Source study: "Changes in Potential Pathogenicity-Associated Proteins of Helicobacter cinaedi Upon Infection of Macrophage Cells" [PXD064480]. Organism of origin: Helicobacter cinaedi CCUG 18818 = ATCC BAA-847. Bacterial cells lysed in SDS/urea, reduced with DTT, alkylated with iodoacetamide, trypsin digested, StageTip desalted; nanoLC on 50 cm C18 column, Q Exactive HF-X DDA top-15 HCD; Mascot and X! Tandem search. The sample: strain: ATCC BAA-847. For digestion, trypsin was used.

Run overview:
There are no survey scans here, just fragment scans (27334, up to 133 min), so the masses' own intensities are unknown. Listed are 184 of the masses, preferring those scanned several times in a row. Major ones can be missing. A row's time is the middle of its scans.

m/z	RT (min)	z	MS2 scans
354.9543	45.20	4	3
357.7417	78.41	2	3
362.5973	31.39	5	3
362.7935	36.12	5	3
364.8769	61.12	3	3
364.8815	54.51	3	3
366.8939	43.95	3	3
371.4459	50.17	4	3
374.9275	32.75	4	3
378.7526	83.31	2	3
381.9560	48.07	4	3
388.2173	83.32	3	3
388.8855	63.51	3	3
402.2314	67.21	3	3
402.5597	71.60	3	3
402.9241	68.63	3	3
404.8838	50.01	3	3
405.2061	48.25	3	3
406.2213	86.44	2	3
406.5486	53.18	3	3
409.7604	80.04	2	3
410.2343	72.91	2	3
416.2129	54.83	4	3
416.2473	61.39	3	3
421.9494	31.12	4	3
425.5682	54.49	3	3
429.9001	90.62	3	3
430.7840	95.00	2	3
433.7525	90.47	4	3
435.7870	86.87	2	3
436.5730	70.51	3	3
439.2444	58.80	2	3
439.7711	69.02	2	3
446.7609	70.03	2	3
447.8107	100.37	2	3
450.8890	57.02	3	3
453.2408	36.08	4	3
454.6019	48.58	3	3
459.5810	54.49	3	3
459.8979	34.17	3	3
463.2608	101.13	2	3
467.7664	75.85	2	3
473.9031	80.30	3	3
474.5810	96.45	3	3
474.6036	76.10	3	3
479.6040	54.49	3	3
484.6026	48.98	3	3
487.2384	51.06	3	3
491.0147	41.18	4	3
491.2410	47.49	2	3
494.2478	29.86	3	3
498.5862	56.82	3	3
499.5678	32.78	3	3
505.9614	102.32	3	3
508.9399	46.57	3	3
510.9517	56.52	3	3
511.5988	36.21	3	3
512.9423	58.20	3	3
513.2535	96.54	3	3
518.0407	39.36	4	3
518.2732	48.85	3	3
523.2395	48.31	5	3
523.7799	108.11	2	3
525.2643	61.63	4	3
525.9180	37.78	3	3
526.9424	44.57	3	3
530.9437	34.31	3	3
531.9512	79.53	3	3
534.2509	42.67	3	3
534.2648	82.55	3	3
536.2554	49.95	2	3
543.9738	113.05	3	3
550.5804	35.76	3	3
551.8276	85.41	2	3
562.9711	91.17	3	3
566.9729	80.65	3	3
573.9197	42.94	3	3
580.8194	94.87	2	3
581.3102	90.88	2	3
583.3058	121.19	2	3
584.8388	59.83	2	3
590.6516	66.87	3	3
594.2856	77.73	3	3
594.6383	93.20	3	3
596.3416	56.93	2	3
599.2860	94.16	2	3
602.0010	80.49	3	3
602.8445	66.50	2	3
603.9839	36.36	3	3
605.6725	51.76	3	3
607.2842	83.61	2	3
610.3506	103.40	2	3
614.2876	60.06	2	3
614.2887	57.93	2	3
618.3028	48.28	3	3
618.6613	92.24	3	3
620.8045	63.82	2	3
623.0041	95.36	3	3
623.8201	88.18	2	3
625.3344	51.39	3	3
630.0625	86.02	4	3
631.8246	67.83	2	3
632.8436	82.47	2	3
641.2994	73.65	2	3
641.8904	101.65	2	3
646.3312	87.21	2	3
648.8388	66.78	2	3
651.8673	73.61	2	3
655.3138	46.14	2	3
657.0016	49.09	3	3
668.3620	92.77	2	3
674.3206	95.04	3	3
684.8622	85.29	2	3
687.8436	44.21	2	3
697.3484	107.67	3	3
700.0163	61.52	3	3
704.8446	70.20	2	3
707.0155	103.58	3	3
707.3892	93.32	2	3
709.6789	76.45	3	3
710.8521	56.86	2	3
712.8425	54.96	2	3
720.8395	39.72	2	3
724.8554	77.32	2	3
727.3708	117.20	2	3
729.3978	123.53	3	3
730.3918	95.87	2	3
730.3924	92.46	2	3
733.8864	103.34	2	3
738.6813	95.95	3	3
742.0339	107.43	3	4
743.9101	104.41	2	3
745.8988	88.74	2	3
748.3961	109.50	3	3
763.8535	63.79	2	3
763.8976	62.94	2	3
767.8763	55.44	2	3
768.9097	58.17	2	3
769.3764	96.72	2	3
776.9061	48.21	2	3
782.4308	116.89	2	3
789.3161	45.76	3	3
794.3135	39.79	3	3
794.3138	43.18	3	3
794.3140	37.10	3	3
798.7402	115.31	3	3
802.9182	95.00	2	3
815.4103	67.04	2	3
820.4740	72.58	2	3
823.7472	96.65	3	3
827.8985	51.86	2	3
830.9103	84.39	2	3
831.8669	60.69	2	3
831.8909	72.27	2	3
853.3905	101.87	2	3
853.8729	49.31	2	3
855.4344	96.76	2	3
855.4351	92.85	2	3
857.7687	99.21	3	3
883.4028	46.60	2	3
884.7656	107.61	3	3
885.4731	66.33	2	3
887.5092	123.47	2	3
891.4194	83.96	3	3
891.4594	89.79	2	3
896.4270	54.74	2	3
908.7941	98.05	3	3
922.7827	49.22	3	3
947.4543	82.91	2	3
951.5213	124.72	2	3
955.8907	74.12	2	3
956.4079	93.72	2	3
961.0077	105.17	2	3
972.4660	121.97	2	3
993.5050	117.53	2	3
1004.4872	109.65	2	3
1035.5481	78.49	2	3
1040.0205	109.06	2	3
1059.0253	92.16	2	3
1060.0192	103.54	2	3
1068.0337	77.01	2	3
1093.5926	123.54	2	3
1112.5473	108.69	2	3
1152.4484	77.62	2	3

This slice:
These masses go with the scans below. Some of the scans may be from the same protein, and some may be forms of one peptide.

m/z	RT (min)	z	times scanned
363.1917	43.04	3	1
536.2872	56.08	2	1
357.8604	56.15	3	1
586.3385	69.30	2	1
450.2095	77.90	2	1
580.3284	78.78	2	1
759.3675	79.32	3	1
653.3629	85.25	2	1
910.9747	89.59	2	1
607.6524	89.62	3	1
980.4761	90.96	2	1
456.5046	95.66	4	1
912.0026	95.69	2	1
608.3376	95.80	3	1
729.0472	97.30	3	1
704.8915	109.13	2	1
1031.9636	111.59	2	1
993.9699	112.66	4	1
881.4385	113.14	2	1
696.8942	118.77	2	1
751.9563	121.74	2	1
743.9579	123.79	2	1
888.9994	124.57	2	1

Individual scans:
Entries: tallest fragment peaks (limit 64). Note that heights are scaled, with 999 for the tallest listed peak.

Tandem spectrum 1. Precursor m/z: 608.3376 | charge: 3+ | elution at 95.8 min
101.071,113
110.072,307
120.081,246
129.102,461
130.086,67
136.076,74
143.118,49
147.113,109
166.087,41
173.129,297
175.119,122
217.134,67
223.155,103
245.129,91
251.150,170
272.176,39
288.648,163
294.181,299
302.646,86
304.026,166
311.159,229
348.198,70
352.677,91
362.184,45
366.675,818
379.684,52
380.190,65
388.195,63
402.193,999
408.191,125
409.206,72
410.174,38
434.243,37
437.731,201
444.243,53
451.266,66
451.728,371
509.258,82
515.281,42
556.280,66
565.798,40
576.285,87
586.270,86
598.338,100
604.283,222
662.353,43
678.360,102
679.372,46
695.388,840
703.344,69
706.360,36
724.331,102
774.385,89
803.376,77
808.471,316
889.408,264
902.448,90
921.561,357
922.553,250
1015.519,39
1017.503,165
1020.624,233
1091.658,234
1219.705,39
Annotation: y(1) +R (175.12); y(3) +YI (451.27); y(4) +F (598.34); y(5) +P (695.39); y(5)²⁺ (348.20); y(6) +L (808.47); y(7) +I (921.56); y(8) +V (1020.62); y(9) +A (1091.66); y(10) +Q (1219.71); b(2) +HL (251.15); b(3) +E (380.19); b(5) +SH (604.28); b(5)²⁺ (302.65); b(6)²⁺ +Q (366.68); b(7) +A (803.38); b(7)²⁺ (402.19); b(8) +V (902.45); b(8)²⁺ (451.73); b(9) +I (1015.52); y(3)-NH3 (434.24); y(5)-NH3 (678.36); b(3)-H2O (362.18); b(5)-H2O (586.27); a(2) (223.16); a(5) (576.29); internal PF-CO (217.13); internal PF (245.13); internal PFY (408.19); imm Q (101.07); imm H (110.07); imm F (120.08); imm Y (136.08)
Interpretation: HLESHQAVILPFYIR (near certain)
Source protein: Transporter, major facilitator family protein (HCCG_00931, A0ABN0BC66)

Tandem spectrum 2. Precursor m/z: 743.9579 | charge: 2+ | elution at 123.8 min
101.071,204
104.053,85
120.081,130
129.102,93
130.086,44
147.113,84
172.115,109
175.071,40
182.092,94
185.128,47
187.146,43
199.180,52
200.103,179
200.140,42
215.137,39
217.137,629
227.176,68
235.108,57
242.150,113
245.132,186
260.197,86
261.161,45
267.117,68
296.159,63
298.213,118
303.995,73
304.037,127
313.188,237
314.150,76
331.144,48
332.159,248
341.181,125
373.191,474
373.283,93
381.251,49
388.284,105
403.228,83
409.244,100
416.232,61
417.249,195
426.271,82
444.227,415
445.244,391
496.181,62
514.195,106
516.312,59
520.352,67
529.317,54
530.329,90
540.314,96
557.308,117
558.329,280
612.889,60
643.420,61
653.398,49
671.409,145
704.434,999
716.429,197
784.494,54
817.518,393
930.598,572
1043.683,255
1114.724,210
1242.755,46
Annotation: y(1) +K (147.11); y(2) +L (260.20); y(3) +I (373.28); y(4) +F (520.35); y(6) +PS (704.43); y(7) +L (817.52); y(8) +L (930.60); y(9) +I (1043.68); y(10) +A (1114.72); b(2) +MI (245.13); b(3) +Q (373.19); b(4) +A (444.23); b(5) +I (557.31); y(1)-H2O (129.10); y(1)-NH3 (130.09); y(11)-H2O²⁺ (612.89); a(2) (217.14); a(4) (416.23); a(5) (529.32); internal AI (185.13); internal IL-CO (199.18); internal QA (200.10); internal IL (227.18); internal SF (235.11); internal IQ (242.15); internal FI (261.16); internal AIL (298.21); internal IQA (313.19); internal PSF-H2O (314.15); internal PSF (332.16); internal IQAI (426.27); internal LPSF (445.24); internal PSFIL (558.33); imm Q (101.07); imm M (104.05); imm F (120.08)
Interpretation: MIQAILLPSFILK (near certain)
Source protein: Transporter, major facilitator family protein (HCCG_00931, A0ABN0BC66)

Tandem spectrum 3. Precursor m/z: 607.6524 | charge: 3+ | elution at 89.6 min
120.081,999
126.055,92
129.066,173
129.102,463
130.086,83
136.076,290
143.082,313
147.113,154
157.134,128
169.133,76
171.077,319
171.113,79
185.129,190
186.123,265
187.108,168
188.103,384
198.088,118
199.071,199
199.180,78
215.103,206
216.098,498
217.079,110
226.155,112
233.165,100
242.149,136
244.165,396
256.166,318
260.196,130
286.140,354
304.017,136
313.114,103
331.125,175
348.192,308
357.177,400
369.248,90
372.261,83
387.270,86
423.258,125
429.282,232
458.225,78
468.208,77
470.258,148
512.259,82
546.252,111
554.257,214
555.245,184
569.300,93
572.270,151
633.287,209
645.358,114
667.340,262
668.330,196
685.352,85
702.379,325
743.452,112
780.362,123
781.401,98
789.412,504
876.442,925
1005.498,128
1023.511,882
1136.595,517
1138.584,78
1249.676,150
Annotation: y(1) +K (147.11); y(2) +P (244.17); y(3) +K (372.26); y(4) +G (429.28); y(6) +SE (645.36); y(7) +G (702.38); y(8) +S (789.41); y(9) +S (876.44); y(10) +F (1023.51); y(10)²⁺ (512.26); y(11) +L (1136.60); y(12) +I (1249.68); b(2) +NT (216.10); b(3) +D (331.13); b(6) +VAA (572.27); b(7) +I (685.35); y(1)-H2O (129.10); y(1)-NH3 (130.09); y(2)-H2O (226.16); y(10)-H2O (1005.50); b(2)-H2O (198.09); b(2)-NH3 (199.07); b(3)-H2O (313.11); b(6)-H2O (554.26); b(6)-NH3 (555.25); b(7)-H2O (667.34); b(7)-NH3 (668.33); a(2) (188.10); internal AA (143.08); internal AI-CO (157.13); internal VA (171.11); internal AI (185.13); internal GK (186.12); internal DV-CO (187.11); internal DV (215.10); internal VAA (242.15); internal AAI (256.17); internal DVA (286.14); internal LFS (348.19); internal DVAA (357.18); internal AAIL (369.25); imm F (120.08)
Interpretation: NTDVAAILFSSGSEGKPK (near certain)
Source protein: Transporter, major facilitator family protein (HCCG_00931, A0ABN0BC66)

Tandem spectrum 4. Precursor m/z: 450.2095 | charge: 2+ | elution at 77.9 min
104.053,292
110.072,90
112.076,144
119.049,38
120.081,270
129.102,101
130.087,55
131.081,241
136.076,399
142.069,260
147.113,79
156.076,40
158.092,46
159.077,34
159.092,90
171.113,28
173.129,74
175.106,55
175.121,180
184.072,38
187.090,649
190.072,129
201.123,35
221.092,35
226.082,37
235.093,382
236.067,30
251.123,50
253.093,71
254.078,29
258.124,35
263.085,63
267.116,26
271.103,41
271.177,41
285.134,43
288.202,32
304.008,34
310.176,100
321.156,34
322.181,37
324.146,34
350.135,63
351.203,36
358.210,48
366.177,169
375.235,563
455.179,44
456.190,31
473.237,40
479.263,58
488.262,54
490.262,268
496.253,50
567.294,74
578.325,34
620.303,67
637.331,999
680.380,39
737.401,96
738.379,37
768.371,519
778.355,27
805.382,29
Annotation: y(1) +R (175.12); y(2) +L (288.20); y(3) +S (375.24); y(4) +D (490.26); y(5) +F (637.33); y(6) +M (768.37); b(2) +MM (263.09); y(1)-NH3 (158.09); y(2)-NH3 (271.18); y(3)-NH3 (358.21); y(4)-NH3 (473.24); y(5)-NH3 (620.30); a(2) (235.09); internal SL-CO (173.13); internal SL (201.12); internal FDS (350.14); imm M (104.05); imm F (120.08)
Interpretation: MMFDSLR (near certain)
Source protein: Transporter, major facilitator family protein (HCCG_00931, A0ABN0BC66)
Likely also present: YGIAWYK, charge 2, m/z 450.73; its peaks: y(1) (147.11); b(2) (221.09); y(2) (310.18); y(3) (496.25); y(4) (567.29); y(5) (680.38); y(6) (737.40)

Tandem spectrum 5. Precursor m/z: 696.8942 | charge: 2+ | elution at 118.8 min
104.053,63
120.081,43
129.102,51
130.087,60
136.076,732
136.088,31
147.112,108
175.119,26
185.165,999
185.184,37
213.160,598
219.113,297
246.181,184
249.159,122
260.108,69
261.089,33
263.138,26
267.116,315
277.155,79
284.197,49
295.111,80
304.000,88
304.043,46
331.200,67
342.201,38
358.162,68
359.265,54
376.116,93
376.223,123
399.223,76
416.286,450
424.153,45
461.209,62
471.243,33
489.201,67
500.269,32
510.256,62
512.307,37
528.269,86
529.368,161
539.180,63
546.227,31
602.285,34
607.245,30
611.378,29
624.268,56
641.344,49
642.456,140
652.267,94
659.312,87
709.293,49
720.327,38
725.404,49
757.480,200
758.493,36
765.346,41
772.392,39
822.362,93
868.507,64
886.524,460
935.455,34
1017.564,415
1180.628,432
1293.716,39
Annotation: y(1) +K (147.11); y(2) +V (246.18); y(3) +I (359.27); y(4) +G (416.29); y(5) +I (529.37); y(6) +L (642.46); y(7) +D (757.48); y(8) +E (886.52); y(9) +M (1017.56); y(10) +Y (1180.63); y(11) +L (1293.72); b(2) +VL (213.16); b(3) +Y (376.22); y(1)-H2O (129.10); y(1)-NH3 (130.09); y(8)-H2O (868.51); a(2) (185.17); internal LY-CO (249.16); internal ME (261.09); internal YM-CO (267.12); internal LY (277.16); internal LIG (284.20); internal YM (295.11); internal DLI (342.20); internal EDL (358.16); internal MED (376.12); internal DLIG (399.22); internal YME (424.15); internal EDLI (471.24); internal MEDL (489.20); internal YMED (539.18); imm M (104.05); imm Y (136.08)
Interpretation: VLYMEDLIGIVK (near certain)
Source protein: Transporter, major facilitator family protein (HCCG_00931, A0ABN0BC66)

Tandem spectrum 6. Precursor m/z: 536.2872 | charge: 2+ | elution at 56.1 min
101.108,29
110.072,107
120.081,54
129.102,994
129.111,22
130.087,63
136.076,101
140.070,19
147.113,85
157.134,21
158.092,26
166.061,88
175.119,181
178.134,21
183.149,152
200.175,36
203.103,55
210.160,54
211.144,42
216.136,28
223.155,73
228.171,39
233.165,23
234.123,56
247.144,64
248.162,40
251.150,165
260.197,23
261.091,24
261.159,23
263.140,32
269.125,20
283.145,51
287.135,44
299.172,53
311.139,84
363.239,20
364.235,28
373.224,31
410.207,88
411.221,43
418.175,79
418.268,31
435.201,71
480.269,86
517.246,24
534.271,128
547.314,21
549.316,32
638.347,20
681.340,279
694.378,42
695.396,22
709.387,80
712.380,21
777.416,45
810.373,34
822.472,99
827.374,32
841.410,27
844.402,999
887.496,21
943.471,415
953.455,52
Annotation: y(1) +R (175.12); y(3) +ME (435.20); y(4) +V (534.27); y(5) +F (681.34); y(6) +Y (844.40); y(7) +V (943.47); b(2) +KV (228.17); y(1)-NH3 (158.09); y(2)-NH3 (287.14); y(3)-NH3 (418.18); y(4)-NH3 (517.25); y(6)-NH3 (827.37); b(2)-H2O (210.16); b(2)-NH3 (211.14); b(3)-H2O (373.22); a(1) (101.11); a(2) (200.18); a(3) (363.24); internal FV (247.14); internal ME (261.09); internal VY (263.14); internal YF-CO (283.15); internal YF (311.14); internal VYF (410.21); imm F (120.08); imm Y (136.08)
Interpretation: KVYFVMER (near certain)
Source protein: Transporter, major facilitator family protein (HCCG_00931, A0ABN0BC66)
Likely also present: IHIANLYTK, charge 2, m/z 536.81; its peaks: y(1) (147.11); y(2) (248.16); b(2) (251.15); b(3) (364.24); y(3) (411.22); b(5) (549.32); y(5) (638.35); y(6) (709.39); y(7) (822.47)

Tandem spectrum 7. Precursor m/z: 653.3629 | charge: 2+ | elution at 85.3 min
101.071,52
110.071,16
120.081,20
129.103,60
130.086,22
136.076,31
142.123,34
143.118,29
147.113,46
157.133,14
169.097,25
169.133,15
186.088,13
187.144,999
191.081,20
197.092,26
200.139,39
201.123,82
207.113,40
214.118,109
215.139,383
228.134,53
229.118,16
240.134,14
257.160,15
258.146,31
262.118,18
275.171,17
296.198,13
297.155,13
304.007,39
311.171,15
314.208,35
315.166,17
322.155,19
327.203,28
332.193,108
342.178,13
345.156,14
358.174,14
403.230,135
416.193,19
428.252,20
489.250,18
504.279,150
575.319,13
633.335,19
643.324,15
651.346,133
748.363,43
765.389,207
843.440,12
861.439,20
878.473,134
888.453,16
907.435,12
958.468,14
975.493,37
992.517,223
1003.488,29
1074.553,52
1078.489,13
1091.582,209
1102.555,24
Annotation: y(1) +K (147.11); y(2) +Q (275.17); y(3) +G (332.19); y(4) +A (403.23); y(5) +T (504.28); y(6) +F (651.35); y(7) +N (765.39); y(8) +L (878.47); y(9) +N (992.52); y(10) +V (1091.58); b(2) +TI (215.14); b(3) +V (314.21); b(4) +N (428.25); y(1)-H2O (129.10); y(1)-NH3 (130.09); y(2)-H2O (257.16); y(2)-NH3 (258.15); y(3)-NH3 (315.17); y(6)-H2O (633.34); y(7)-NH3 (748.36); y(8)-NH3 (861.44); y(9)-NH3 (975.49); y(10)-NH3 (1074.55); b(3)-H2O (296.20); a(2) (187.14); internal GQ (186.09); internal NL-CO (200.14); internal VN (214.12); internal NL (228.13); internal NF (262.12); internal IVN (327.20); internal NLN (342.18); internal TAGQ (358.17); imm Q (101.07); imm F (120.08)
Interpretation: TIVNLNFTAGQK (near certain)
Source protein: Transporter, major facilitator family protein (HCCG_00931, A0ABN0BC66)

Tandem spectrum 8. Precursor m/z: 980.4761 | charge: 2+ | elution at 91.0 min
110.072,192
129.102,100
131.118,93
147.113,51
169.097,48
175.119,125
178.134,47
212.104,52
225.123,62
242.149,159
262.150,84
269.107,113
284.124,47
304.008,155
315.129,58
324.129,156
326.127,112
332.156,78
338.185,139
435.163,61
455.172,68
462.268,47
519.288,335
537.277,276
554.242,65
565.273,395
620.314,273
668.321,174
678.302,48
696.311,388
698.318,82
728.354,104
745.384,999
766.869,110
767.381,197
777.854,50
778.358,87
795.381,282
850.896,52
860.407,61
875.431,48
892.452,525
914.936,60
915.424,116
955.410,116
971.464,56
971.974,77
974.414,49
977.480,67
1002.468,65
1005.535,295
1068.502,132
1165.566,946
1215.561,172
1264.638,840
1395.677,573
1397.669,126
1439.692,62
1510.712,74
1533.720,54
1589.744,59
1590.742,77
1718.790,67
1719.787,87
Annotation: y(1) +R (175.12); y(2) +S (262.15); y(4) +SI (462.27); y(5) +G (519.29); y(7) +PE (745.38); y(8) +F (892.45); y(9) +L (1005.54); y(10) +C[Carbamidomethyl] (1165.57); y(11) +V (1264.64); y(12) +M (1395.68); y(13)²⁺ +H (766.87); y(14) +G (1589.74); y(15) +E (1718.79); b(2) +LQ (242.15); b(5) +EGH (565.27); b(6) +M (696.31); b(7) +V (795.38); b(8) +C[Carbamidomethyl] (955.41); b(9) +L (1068.50); b(10) +F (1215.56); y(7)-NH3 (728.35); y(8)-NH3 (875.43); y(15)-H2O²⁺ (850.90); y(16)-H2O²⁺ (914.94); y(16)-NH3²⁺ (915.42); b(2)-NH3 (225.12); b(6)-H2O (678.30); b(7)-NH3 (778.36); a(5) (537.28); a(6) (668.32); a(7) (767.38); prec-H2O²⁺ (971.46); internal HM (269.11); internal PEG (284.12); internal QEG (315.13); internal EGH (324.13); internal GHM (326.13); internal EGHM (455.17); imm H (110.07); prec-H2O²⁺ 13C (971.97); y(14) 13C (1590.74); y(15) 13C (1719.79)
Interpretation: LQEGHMVC[Carbamidomethyl]LFPEGSISR (near certain)
Source protein: Transporter, major facilitator family protein (HCCG_00931, A0ABN0BC66)

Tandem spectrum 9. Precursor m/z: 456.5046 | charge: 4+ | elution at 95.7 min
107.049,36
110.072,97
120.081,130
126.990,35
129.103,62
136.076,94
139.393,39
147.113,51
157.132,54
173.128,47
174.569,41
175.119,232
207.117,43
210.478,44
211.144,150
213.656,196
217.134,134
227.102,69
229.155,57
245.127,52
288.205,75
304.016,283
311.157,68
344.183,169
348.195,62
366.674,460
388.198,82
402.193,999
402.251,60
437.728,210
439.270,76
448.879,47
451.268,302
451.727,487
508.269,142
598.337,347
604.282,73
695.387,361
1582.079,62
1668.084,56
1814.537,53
The same neutral mass as scan 1, at another charge and at about the same time. Shared peaks include that scan's b(6)²⁺, b(7)²⁺, b(8)²⁺, y(1), y(3), y(4), y(5) and y(5)²⁺.
Annotation: y(1) +R (175.12); y(2) +I (288.21); y(3) +Y (451.27); y(4) +F (598.34); y(5) +P (695.39); y(5)²⁺ (348.20); b(5) (604.28); b(6)²⁺ +Q (366.67); b(7)²⁺ +A (402.19); b(8)²⁺ +V (451.73); b(9)²⁺ +I (508.27); internal LP (211.14); internal PF-CO (217.13); internal PF (245.13); imm H (110.07); imm F (120.08); imm Y (136.08)
Interpretation: HLESHQAVILPFYIR (near certain)
Source protein: Transporter, major facilitator family protein (HCCG_00931, A0ABN0BC66)

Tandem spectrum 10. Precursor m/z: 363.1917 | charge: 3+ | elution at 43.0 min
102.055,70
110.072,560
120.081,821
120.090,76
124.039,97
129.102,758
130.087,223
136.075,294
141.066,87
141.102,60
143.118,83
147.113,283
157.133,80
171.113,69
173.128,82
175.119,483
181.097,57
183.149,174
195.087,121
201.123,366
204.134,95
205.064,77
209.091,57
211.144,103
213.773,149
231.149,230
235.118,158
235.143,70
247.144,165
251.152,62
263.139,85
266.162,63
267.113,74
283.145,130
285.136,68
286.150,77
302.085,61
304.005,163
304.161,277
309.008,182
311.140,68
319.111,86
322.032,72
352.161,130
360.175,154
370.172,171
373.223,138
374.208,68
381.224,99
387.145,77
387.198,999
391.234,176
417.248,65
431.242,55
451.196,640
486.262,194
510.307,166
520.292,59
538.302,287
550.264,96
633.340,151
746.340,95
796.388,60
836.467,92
Relative to scan 6, this peptide measures about 15.99 Da heavier. Shared peaks include scan 6's y(1). Shifted by that mass: scan 6's y(3) to 451.20, y(4) to 550.26.
Annotation: y(1) +R (175.12); y(2) +E (304.16); y(3) +M[Oxidation] (451.20); y(4) +V (550.26); b(3) +KVY (391.23); b(4) +F (538.30); y(2)-H2O (286.15); y(3)-CH4SO (387.20); b(2)-NH3 (211.14); b(3)-H2O (373.22); b(3)-NH3 (374.21); b(4)-H2O (520.29); a(4) (510.31); imm E (102.06); imm F (120.08); imm Y (136.08)
Interpretation: KVYFVM[Oxidation]ER (near certain)
Source protein: Transporter, major facilitator family protein (HCCG_00931, A0ABN0BC66)

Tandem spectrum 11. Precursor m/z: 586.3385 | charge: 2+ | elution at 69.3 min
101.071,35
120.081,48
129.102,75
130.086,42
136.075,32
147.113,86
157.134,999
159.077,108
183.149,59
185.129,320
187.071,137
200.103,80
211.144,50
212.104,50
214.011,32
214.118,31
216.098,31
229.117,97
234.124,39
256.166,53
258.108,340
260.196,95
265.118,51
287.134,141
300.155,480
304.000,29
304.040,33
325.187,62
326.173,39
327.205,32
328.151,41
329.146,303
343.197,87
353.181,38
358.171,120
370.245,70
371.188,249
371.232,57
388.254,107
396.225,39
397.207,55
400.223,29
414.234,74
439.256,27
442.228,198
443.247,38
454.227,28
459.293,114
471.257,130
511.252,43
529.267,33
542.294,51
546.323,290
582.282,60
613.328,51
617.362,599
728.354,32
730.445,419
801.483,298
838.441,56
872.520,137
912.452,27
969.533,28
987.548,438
Annotation: y(1) +K (147.11); y(2) +I (260.20); y(3) +Q (388.25); y(4) +A (459.29); y(5) +S (546.32); y(6) +A (617.36); y(7) +I (730.45); y(8) +A (801.48); y(9) +A (872.52); y(10) +D (987.55); b(2) +AI (185.13); b(3) +D (300.16); b(5) +AA (442.23); y(1)-H2O (129.10); y(1)-NH3 (130.09); y(3)-H2O (370.25); y(3)-NH3 (371.23); y(10)-H2O (969.53); b(4)-H2O (353.18); a(2) (157.13); a(5) (414.23); internal AS (159.08); internal DA (187.07); internal AQ (200.10); internal ID (229.12); internal AAI (256.17); internal DAA (258.11); internal SAQ (287.13); internal AAIA (327.21); internal AIAS (343.20); internal ASAQ (358.17); imm Q (101.07)
Interpretation: AIDAAIASAQIK (near certain)
Source protein: Transporter, major facilitator family protein (HCCG_00931, A0ABN0BC66)

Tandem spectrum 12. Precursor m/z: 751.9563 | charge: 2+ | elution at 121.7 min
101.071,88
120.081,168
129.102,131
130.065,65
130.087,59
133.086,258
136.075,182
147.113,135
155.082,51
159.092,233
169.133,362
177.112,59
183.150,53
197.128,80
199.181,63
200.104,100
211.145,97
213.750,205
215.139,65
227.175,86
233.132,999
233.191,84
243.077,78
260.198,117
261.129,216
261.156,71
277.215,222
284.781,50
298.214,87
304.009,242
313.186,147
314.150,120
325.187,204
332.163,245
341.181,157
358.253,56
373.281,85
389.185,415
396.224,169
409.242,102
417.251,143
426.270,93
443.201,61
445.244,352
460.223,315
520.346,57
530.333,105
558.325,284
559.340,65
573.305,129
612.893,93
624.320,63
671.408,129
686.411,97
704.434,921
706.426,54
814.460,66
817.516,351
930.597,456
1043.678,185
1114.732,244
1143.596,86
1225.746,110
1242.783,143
Against scan 2, the neutral mass is about 16.00 Da heavier. The peaks in common include scan 2's y(2), y(3), y(4), y(6), y(7), y(8), y(9) and y(10). Shifted by that mass: that scan's b(2) to 261.13, b(3) to 389.19, b(4) to 460.22, b(5) to 573.31.
Annotation: y(1) +K (147.11); y(2) +L (260.20); y(3) +I (373.28); y(4) +F (520.35); y(6) +PS (704.43); y(7) +L (817.52); y(8) +L (930.60); y(9) +I (1043.68); y(10) +A (1114.73); y(11) +Q (1242.78); b(2) +M[Oxidation]I (261.13); b(3) +Q (389.19); b(4) +A (460.22); b(5) +I (573.31); y(1)-H2O (129.10); y(1)-NH3 (130.09); y(6)-H2O (686.41); y(11)-NH3 (1225.75); y(11)-H2O²⁺ (612.89); b(2)-CH4SO (197.13); b(3)-CH4SO (325.19); b(4)-CH4SO (396.22); b(4)-NH3 (443.20); a(2) (233.13); internal LP-CO (183.15); internal IL-CO (199.18); internal QA (200.10); internal LP (211.15); internal IL (227.18); internal AIL (298.21); internal IQA (313.19); internal PSF-H2O (314.15); internal PSF (332.16); internal IQAI (426.27); internal LPSF (445.24); internal PSFIL (558.33); imm Q (101.07); imm F (120.08)
Interpretation: M[Oxidation]IQAILLPSFILK (near certain)
Source protein: Transporter, major facilitator family protein (HCCG_00931, A0ABN0BC66)

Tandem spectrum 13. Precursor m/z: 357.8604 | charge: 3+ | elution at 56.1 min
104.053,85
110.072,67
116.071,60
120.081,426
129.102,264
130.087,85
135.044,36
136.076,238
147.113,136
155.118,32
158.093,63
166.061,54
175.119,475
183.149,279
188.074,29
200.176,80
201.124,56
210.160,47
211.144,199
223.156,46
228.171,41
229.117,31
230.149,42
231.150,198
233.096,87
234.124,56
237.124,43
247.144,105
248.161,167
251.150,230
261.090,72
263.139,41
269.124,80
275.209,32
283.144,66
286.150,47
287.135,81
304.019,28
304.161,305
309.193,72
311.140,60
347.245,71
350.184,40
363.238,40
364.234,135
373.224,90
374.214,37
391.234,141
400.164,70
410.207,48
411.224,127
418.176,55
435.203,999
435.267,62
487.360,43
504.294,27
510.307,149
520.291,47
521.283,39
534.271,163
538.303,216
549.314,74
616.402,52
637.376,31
Same neutral mass as scan 6, in a different charge state and at about the same time. Shared peaks include that scan's b(2), y(1), y(3) and y(4).
Annotation: y(1) +R (175.12); y(2) +E (304.16); y(3) +M (435.20); y(4) +V (534.27); b(2) +KV (228.17); b(3) +Y (391.23); b(4) +F (538.30); b(5) +V (637.38); y(1)-NH3 (158.09); y(2)-H2O (286.15); y(2)-NH3 (287.14); y(3)-NH3 (418.18); b(2)-H2O (210.16); b(2)-NH3 (211.14); b(3)-H2O (373.22); b(4)-H2O (520.29); a(2) (200.18); a(3) (363.24); a(4) (510.31); internal ME-CO (233.10); internal FV (247.14); internal ME (261.09); internal VY (263.14); internal YF-CO (283.14); internal YF (311.14); internal VYF (410.21); imm M (104.05); imm F (120.08); imm Y (136.08)
Interpretation: KVYFVMER (near certain)
Source protein: Transporter, major facilitator family protein (HCCG_00931, A0ABN0BC66)

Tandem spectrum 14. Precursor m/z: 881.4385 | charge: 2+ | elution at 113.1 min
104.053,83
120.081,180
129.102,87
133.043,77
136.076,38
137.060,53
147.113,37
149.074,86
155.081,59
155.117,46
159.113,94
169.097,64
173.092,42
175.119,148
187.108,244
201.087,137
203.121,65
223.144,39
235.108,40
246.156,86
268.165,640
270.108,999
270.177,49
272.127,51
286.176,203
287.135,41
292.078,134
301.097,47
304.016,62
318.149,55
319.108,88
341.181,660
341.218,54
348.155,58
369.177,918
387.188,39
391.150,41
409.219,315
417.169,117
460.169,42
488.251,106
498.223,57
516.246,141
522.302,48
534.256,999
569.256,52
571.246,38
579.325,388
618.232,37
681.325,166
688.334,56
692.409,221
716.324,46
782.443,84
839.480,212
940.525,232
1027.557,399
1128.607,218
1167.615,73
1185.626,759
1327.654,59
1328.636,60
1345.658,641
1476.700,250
Annotation: y(1) +R (175.12); y(2) +A (246.16); y(3) +Y (409.22); y(4) +I (522.30); y(5) +G (579.33); y(6) +L (692.41); y(7) +F (839.48); y(8) +T (940.53); y(9) +S (1027.56); y(10) +T (1128.61); y(11) +G (1185.63); y(12) +C[Carbamidomethyl] (1345.66); y(13) +M (1476.70); b(2) +VS (187.11); b(3) +V (286.18); y(11)-H2O (1167.62); y(12)-H2O (1327.65); y(12)-NH3 (1328.64); b(2)-H2O (169.10); b(3)-H2O (268.17); a(2) (159.11); internal YA (235.11); internal MC[Carbamidomethyl] (292.08); internal C[Carbamidomethyl]GT-H2O (301.10); internal SVM (318.15); internal C[Carbamidomethyl]GT (319.11); imm M (104.05); imm F (120.08); imm C(cam) (133.04); imm Y (136.08)
Interpretation: VSVMC[Carbamidomethyl]GTSTFLGIYAR (near certain)
Source protein: Transporter, major facilitator family protein (HCCG_00931, A0ABN0BC66)

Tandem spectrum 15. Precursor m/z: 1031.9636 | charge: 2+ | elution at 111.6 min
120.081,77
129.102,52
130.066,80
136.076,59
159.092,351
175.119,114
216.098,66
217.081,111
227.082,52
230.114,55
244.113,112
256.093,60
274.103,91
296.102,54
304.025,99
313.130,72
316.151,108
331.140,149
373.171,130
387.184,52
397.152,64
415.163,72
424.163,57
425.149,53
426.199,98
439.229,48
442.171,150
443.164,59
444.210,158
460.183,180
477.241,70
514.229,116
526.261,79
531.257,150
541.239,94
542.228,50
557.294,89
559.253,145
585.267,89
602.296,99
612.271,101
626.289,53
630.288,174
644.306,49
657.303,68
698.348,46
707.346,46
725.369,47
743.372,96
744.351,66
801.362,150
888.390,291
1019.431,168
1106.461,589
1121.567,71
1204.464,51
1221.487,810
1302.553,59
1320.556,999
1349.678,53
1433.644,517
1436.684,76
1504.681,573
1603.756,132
Annotation: y(1) +R (175.12); y(3) +YT (439.23); y(4) +S (526.26); y(5) +M (657.30); y(7) +GS (801.36); y(8) +S (888.39); y(9) +M (1019.43); y(10) +S (1106.46); y(11) +D (1221.49); y(12) +V (1320.56); y(13) +I (1433.64); y(14) +A (1504.68); y(15) +V (1603.76); b(3) +WGS (331.14); b(4) +E (460.18); b(5) +V (559.25); b(6) +A (630.29); b(7) +I (743.37); y(11)-NH3 (1204.46); y(12)-H2O (1302.55); b(3)-H2O (313.13); b(4)-H2O (442.17); b(5)-H2O (541.24); b(6)-H2O (612.27); b(7)-H2O (725.37); a(5) (531.26); a(6) (602.30); internal SE (217.08); internal GSE-H2O (256.09); internal GSE (274.10); internal SEV (316.15); internal GSEV (373.17); imm Y (136.08); imm W (159.09)
Interpretation: WGSEVAIVDSMSGSMSYTR (near certain)
Source protein: Transporter, major facilitator family protein (HCCG_00931, A0ABN0BC66)

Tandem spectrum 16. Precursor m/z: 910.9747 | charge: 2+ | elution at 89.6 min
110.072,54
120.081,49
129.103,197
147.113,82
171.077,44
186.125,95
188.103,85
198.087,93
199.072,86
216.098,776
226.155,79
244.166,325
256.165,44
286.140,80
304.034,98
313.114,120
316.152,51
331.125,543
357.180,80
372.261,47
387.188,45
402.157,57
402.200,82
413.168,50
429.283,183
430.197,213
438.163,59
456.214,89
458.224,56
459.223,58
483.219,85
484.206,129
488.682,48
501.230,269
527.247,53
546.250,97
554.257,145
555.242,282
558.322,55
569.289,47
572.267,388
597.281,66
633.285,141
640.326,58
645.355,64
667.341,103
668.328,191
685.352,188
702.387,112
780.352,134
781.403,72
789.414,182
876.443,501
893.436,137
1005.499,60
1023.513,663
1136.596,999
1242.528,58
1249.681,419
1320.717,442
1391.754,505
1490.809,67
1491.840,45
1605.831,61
The same neutral mass as scan 3, at another charge and at about the same time. Recurring here: that scan's y(3), y(4), y(6), y(8), y(9), y(10), y(11) and y(12).
Annotation: y(1) +K (147.11); y(2) +P (244.17); y(3) +K (372.26); y(4) +G (429.28); y(5) +E (558.32); y(6) +S (645.36); y(8) +SG (789.41); y(9) +S (876.44); y(10) +F (1023.51); y(11) +L (1136.60); y(12) +I (1249.68); y(13) +A (1320.72); y(14) +A (1391.75); b(2) +NT (216.10); b(3) +D (331.13); b(4) +V (430.20); b(5) +A (501.23); b(6) +A (572.27); b(7) +I (685.35); y(1)-H2O (129.10); y(2)-H2O (226.16); y(10)-H2O (1005.50); b(2)-H2O (198.09); b(2)-NH3 (199.07); b(3)-H2O (313.11); b(4)-NH3 (413.17); b(5)-H2O (483.22); b(5)-NH3 (484.21); b(6)-H2O (554.26); b(6)-NH3 (555.24); b(7)-H2O (667.34); b(7)-NH3 (668.33); b(8)-NH3 (781.40); a(2) (188.10); a(4) (402.20); internal GK (186.13); internal AAI (256.17); internal DVA (286.14); internal TDV (316.15); internal DVAA (357.18); internal TDVA (387.19); imm F (120.08)
Interpretation: NTDVAAILFSSGSEGKPK (near certain)
Source protein: Transporter, major facilitator family protein (HCCG_00931, A0ABN0BC66)

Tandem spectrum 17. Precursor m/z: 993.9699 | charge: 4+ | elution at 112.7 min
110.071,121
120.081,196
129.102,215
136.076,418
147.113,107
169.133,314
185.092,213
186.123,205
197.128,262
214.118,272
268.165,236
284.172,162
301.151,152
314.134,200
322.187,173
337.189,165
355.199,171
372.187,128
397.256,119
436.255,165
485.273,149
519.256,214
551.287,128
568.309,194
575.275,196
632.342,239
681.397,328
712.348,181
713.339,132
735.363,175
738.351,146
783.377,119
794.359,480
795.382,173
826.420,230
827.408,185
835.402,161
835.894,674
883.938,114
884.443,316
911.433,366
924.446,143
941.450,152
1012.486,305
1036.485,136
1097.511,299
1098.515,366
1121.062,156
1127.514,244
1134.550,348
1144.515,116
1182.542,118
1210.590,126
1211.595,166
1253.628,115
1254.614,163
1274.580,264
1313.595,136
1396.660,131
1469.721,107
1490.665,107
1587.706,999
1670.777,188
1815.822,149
Annotation: y(1) +K (147.11); y(2) +H (284.17); y(3) +L (397.26); y(6) +NWE (826.42); y(7) +D (941.45); y(8) +A (1012.49); y(9) +D (1127.51); y(10) +F (1274.58); y(12) +SE (1490.67); y(13) +P (1587.71); y(13)²⁺ (794.36); y(18)²⁺ (1036.49); y(20)²⁺ +PV (1134.55); y(30)²⁺ (1670.78); b(4) (519.26); b(5) +I (632.34); b(7) +YE (924.45); y(1)-H2O (129.10); internal PVA (268.17); internal SVN (301.15); internal PSE (314.13); internal PVAS (355.20); internal NKE (372.19); internal NKEI (485.27); internal PVASVN (568.31); imm H (110.07); imm F (120.08); imm Y (136.08)
Interpretation: FNKEIYEGYGATETTPVASVNLPSEFDADNWELHK with an M+1 precursor (very likely)
Source protein: Transporter, major facilitator family protein (HCCG_00931, A0ABN0BC66)

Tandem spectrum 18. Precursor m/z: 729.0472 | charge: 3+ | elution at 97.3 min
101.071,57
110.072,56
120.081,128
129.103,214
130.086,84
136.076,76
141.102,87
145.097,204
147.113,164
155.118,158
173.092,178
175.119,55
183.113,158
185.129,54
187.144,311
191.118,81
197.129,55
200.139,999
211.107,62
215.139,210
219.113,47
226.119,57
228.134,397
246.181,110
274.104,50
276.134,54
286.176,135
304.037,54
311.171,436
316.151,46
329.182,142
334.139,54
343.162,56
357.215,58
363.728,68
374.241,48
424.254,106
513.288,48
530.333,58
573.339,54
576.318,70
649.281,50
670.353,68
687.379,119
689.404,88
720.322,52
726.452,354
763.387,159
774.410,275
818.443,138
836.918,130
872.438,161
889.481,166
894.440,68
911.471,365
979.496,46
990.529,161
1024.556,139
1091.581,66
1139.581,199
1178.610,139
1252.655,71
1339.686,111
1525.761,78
Annotation: y(1) +K (147.11); y(2) +V (246.18); y(3) +Q (374.24); y(5) +AQ (573.34); y(6) +N (687.38); y(7) +S (774.41); y(8) +H (911.47); y(9) +I (1024.56); y(10) +D (1139.58); y(11) +L (1252.66); y(12) +S (1339.69); y(12)²⁺ (670.35); y(14) +GE (1525.76); y(14)²⁺ (763.39); y(15)²⁺ +F (836.92); y(16)²⁺ +A (872.44); y(18)²⁺ +TI (979.50); b(2) +NI (228.13); b(3) +T (329.18); y(1)-H2O (129.10); y(1)-NH3 (130.09); y(3)-NH3 (357.22); y(8)-NH3 (894.44); b(2)-NH3 (211.11); b(3)-H2O (311.17); b(4)-H2O (424.25); a(2) (200.14); internal IA (185.13); internal IT-CO (187.14); internal AF-CO (191.12); internal IT-H2O (197.13); internal IT (215.14); internal AF (219.11); internal GES (274.10); internal AFG (276.13); internal TIA (286.18); internal SLD (316.15); internal FGE (334.14); imm Q (101.07); imm H (110.07); imm F (120.08)
Interpretation: NITIAFGESLDIHSNAQQVK (near certain)
Source protein: Transporter, major facilitator family protein (HCCG_00931, A0ABN0BC66)

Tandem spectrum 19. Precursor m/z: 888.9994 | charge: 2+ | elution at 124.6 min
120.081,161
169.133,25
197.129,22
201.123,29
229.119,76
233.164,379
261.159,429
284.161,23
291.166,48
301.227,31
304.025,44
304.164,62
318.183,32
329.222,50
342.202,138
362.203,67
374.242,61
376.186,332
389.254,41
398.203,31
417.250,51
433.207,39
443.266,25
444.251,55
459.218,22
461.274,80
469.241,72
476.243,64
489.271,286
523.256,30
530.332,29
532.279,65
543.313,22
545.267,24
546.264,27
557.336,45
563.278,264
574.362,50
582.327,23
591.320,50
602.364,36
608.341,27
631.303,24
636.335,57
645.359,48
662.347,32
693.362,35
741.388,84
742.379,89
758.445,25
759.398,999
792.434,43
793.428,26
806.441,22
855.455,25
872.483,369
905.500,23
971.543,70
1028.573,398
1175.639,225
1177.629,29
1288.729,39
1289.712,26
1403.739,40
Annotation: y(3) +GSK (291.17); y(4) +A (362.20); y(5) +N (476.24); y(6) +S (563.28); y(7) +V (662.35); y(8) +P (759.40); y(9) +I (872.48); y(10) +V (971.54); y(11) +G (1028.57); y(12) +F (1175.64); y(13) +L (1288.73); y(14) +D (1403.74); b(2) +IF (261.16); b(3) +L (374.24); b(4) +D (489.27); b(7) +LFG (806.44); y(5)-NH3 (459.22); y(6)-H2O (545.27); y(8)-H2O (741.39); y(8)-NH3 (742.38); y(9)-NH3 (855.46); a(2) (233.16); a(4) (461.27); internal PV-CO (169.13); internal PV (197.13); internal LD-CO (201.12); internal LD (229.12); internal PVS (284.16); internal FGV (304.16); internal LFG (318.18); internal LDL (342.20); internal FLD (376.19); internal PVSN (398.20); internal LFGV (417.25); internal DLFG (433.21); internal PVSNA (469.24); imm F (120.08)
Interpretation: IFLDLFGVIPVSNAGSK (near certain)
Source protein: Transporter, major facilitator family protein (HCCG_00931, A0ABN0BC66)

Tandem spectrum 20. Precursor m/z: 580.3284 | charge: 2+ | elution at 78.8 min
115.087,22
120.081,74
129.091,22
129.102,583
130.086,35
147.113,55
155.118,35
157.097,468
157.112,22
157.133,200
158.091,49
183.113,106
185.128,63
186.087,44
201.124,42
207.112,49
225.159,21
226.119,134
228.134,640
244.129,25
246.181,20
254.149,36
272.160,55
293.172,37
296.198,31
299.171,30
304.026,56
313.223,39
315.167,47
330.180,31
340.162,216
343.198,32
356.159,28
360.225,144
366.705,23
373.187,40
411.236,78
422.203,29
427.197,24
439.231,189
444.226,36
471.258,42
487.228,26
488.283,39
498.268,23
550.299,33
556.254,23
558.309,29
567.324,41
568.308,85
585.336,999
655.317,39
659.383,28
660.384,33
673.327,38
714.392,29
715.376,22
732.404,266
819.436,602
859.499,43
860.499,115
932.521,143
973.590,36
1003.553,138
Annotation: y(1) +K (147.11); y(2) +V (246.18); y(3) +N (360.23); y(4) +Q (488.28); y(5) +P (585.34); y(5)²⁺ (293.17); y(6) +F (732.40); y(6)²⁺ (366.71); y(7) +S (819.44); y(8) +L (932.52); y(9) +A (1003.55); b(2) +GV (157.10); b(3) +A (228.13); y(1)-NH3 (130.09); y(3)-NH3 (343.20); y(4)-NH3 (471.26); y(5)-NH3 (568.31); y(6)-NH3 (715.38); a(2) (129.10); internal AL-CO (157.13); internal LS-H2O (183.11); internal AL (185.13); internal LS (201.12); internal PQ (226.12); internal ALS-H2O (254.15); internal ALS (272.16); internal PQN (340.16); internal FPQ (373.19); internal PQNV (439.23); internal FPQN (487.23); imm F (120.08)
Interpretation: GVALSFPQNVK (near certain)
Source protein: Transporter, major facilitator family protein (HCCG_00931, A0ABN0BC66)

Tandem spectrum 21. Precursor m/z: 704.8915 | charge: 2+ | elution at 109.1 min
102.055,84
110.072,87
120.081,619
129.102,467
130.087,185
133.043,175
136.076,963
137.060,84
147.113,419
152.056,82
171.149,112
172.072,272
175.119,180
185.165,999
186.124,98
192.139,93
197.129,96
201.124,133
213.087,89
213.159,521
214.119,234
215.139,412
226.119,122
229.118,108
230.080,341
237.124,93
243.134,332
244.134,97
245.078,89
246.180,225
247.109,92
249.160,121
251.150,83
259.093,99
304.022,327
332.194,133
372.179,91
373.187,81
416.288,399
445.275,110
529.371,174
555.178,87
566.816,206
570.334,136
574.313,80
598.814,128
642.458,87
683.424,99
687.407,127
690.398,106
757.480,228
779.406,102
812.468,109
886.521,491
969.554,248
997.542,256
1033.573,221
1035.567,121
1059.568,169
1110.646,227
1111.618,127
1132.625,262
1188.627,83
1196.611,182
Relative to scan 5, the neutral mass is about 15.99 Da heavier. The peaks in common include that scan's b(2), y(1), y(2), y(4), y(5), y(6), y(7) and y(8). Shifted by that mass: scan 5's y(9) to 1033.57, y(10) to 1196.61.
Annotation: y(1) +K (147.11); y(2) +V (246.18); y(4) +GI (416.29); y(5) +I (529.37); y(6) +L (642.46); y(7) +D (757.48); y(8) +E (886.52); y(9) +M[Oxidation] (1033.57); y(10) +Y (1196.61); y(10)²⁺ (598.81); b(2) +VL (213.16); y(1)-H2O (129.10); y(1)-NH3 (130.09); y(9)-CH4SO (969.55); y(10)-CH4SO (1132.63); y(10)-CH4SO²⁺ (566.82); a(2) (185.17); internal YM[Oxidation]ED (555.18); imm E (102.06); imm Y (136.08)
Interpretation: VLYM[Oxidation]EDLIGIVK (near certain)
Source protein: Transporter, major facilitator family protein (HCCG_00931, A0ABN0BC66)

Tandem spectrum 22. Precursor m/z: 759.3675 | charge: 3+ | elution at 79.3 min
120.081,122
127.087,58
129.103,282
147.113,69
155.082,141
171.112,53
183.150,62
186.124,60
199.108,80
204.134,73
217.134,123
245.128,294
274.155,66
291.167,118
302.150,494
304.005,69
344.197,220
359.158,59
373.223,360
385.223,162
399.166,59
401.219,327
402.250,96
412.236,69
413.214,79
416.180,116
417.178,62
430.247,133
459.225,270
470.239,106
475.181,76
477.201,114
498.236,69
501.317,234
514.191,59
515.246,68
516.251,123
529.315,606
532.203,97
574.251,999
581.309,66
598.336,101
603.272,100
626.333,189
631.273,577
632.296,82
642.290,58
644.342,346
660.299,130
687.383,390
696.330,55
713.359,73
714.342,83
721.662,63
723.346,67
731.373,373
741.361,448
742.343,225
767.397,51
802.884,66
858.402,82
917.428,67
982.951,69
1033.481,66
Annotation: y(1) +K (147.11); y(2) +G (204.13); y(3) +S (291.17); y(7) (767.40); y(15)²⁺ (802.88); y(17)²⁺ +TQ (917.43); y(18)²⁺ +M (982.95); y(19)²⁺ +T (1033.48); y(1)-H2O (129.10); y(2)-H2O (186.12); y(16)-NH3²⁺ (858.40); a(2) (183.15); imm F (120.08)
Interpretation: LPTMTQGSSESFDKEAYLSGK (very likely)
Source protein: Transporter, major facilitator family protein (HCCG_00931, A0ABN0BC66)

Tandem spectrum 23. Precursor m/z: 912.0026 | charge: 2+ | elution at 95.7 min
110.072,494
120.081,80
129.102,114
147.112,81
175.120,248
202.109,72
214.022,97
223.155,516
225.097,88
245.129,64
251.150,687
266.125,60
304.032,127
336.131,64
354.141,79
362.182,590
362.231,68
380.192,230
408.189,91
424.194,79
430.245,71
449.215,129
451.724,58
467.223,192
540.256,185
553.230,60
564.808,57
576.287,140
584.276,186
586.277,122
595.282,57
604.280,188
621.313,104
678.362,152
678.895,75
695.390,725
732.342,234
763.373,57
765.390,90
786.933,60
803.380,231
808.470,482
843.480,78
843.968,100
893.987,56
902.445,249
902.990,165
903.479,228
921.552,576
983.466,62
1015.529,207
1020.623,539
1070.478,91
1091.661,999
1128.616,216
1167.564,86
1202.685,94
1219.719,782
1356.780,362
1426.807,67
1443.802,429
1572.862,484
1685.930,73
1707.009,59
Same neutral mass as scan 1, at another charge and at about the same time. Recurring here: that scan's b(9), y(1), y(5), y(6), y(7), y(8), y(9) and y(10).
Annotation: y(1) +R (175.12); y(5) (695.39); y(6) +L (808.47); y(7) +I (921.55); y(8) +V (1020.62); y(9) +A (1091.66); y(10) +Q (1219.72); y(11) +H (1356.78); y(11)²⁺ (678.90); y(12) +S (1443.80); y(13) +E (1572.86); y(13)²⁺ (786.93); y(14) +L (1685.93); y(14)²⁺ (843.48); b(2) +HL (251.15); b(3) +E (380.19); b(4) +S (467.22); b(5) +H (604.28); b(6) +Q (732.34); b(7) +A (803.38); b(8) +V (902.45); b(8)²⁺ (451.72); b(9) +I (1015.53); b(10) +L (1128.62); b(10)²⁺ (564.81); y(5)-NH3 (678.36); y(10)-NH3 (1202.69); b(3)-H2O (362.18); b(4)-H2O (449.22); b(5)-H2O (586.28); a(2) (223.16); a(5) (576.29); prec-H2O²⁺ (902.99); prec-NH3²⁺ (903.48); internal SH (225.10); internal PF (245.13); internal HQ (266.13); internal ESH-H2O (336.13); internal ESH (354.14); internal PFY (408.19); internal SHQA (424.19); imm H (110.07); imm F (120.08)
Interpretation: HLESHQAVILPFYIR (near certain)
Source protein: Transporter, major facilitator family protein (HCCG_00931, A0ABN0BC66)

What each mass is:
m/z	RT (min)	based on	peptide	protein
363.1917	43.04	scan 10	KVYFVM[Oxidation]ER	Transporter, major facilitator family protein (A0ABN0BC66)
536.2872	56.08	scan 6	KVYFVMER	Transporter, major facilitator family protein (A0ABN0BC66)
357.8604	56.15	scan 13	KVYFVMER	Transporter, major facilitator family protein (A0ABN0BC66)
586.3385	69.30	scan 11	AIDAAIASAQIK	Transporter, major facilitator family protein (A0ABN0BC66)
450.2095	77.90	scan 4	MMFDSLR	Transporter, major facilitator family protein (A0ABN0BC66)
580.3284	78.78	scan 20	GVALSFPQNVK	Transporter, major facilitator family protein (A0ABN0BC66)
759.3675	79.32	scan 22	LPTMTQGSSESFDKEAYLSGK	Transporter, major facilitator family protein (A0ABN0BC66)
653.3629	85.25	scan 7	TIVNLNFTAGQK	Transporter, major facilitator family protein (A0ABN0BC66)
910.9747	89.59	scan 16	NTDVAAILFSSGSEGKPK	Transporter, major facilitator family protein (A0ABN0BC66)
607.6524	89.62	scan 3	NTDVAAILFSSGSEGKPK	Transporter, major facilitator family protein (A0ABN0BC66)
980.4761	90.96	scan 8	LQEGHMVC[Carbamidomethyl]LFPEGSISR	Transporter, major facilitator family protein (A0ABN0BC66)
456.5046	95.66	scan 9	HLESHQAVILPFYIR	Transporter, major facilitator family protein (A0ABN0BC66)
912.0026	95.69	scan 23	HLESHQAVILPFYIR	Transporter, major facilitator family protein (A0ABN0BC66)
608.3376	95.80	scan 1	HLESHQAVILPFYIR	Transporter, major facilitator family protein (A0ABN0BC66)
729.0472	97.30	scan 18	NITIAFGESLDIHSNAQQVK	Transporter, major facilitator family protein (A0ABN0BC66)
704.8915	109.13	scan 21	VLYM[Oxidation]EDLIGIVK	Transporter, major facilitator family protein (A0ABN0BC66)
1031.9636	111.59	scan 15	WGSEVAIVDSMSGSMSYTR	Transporter, major facilitator family protein (A0ABN0BC66)
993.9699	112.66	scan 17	FNKEIYEGYGATETTPVASVNLPSEFDADNWELHK with an M+1 precursor	Transporter, major facilitator family protein (A0ABN0BC66)
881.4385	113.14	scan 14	VSVMC[Carbamidomethyl]GTSTFLGIYAR	Transporter, major facilitator family protein (A0ABN0BC66)
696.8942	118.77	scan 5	VLYMEDLIGIVK	Transporter, major facilitator family protein (A0ABN0BC66)
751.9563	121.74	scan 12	M[Oxidation]IQAILLPSFILK	Transporter, major facilitator family protein (A0ABN0BC66)
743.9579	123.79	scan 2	MIQAILLPSFILK	Transporter, major facilitator family protein (A0ABN0BC66)
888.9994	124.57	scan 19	IFLDLFGVIPVSNAGSK	Transporter, major facilitator family protein (A0ABN0BC66)

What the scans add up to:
- Scans 1, 2, 3, 4, 5, 6, 7, 8, 9, 10, 11, 12, 13, 14, 15, 16, 17, 18, 19, 20, 21, 22 and 23: 16 peptides of Transporter, major facilitator family protein (HCCG_00931, A0ABN0BC66). These scans cover residues 205-225, 471-478, 488-504, 514-530, 547-561, 586-605, 637-655, 700-723, 739-761, 771-783, 792-809, 884-899, 906-912 and 933-967 of its 1162 residues.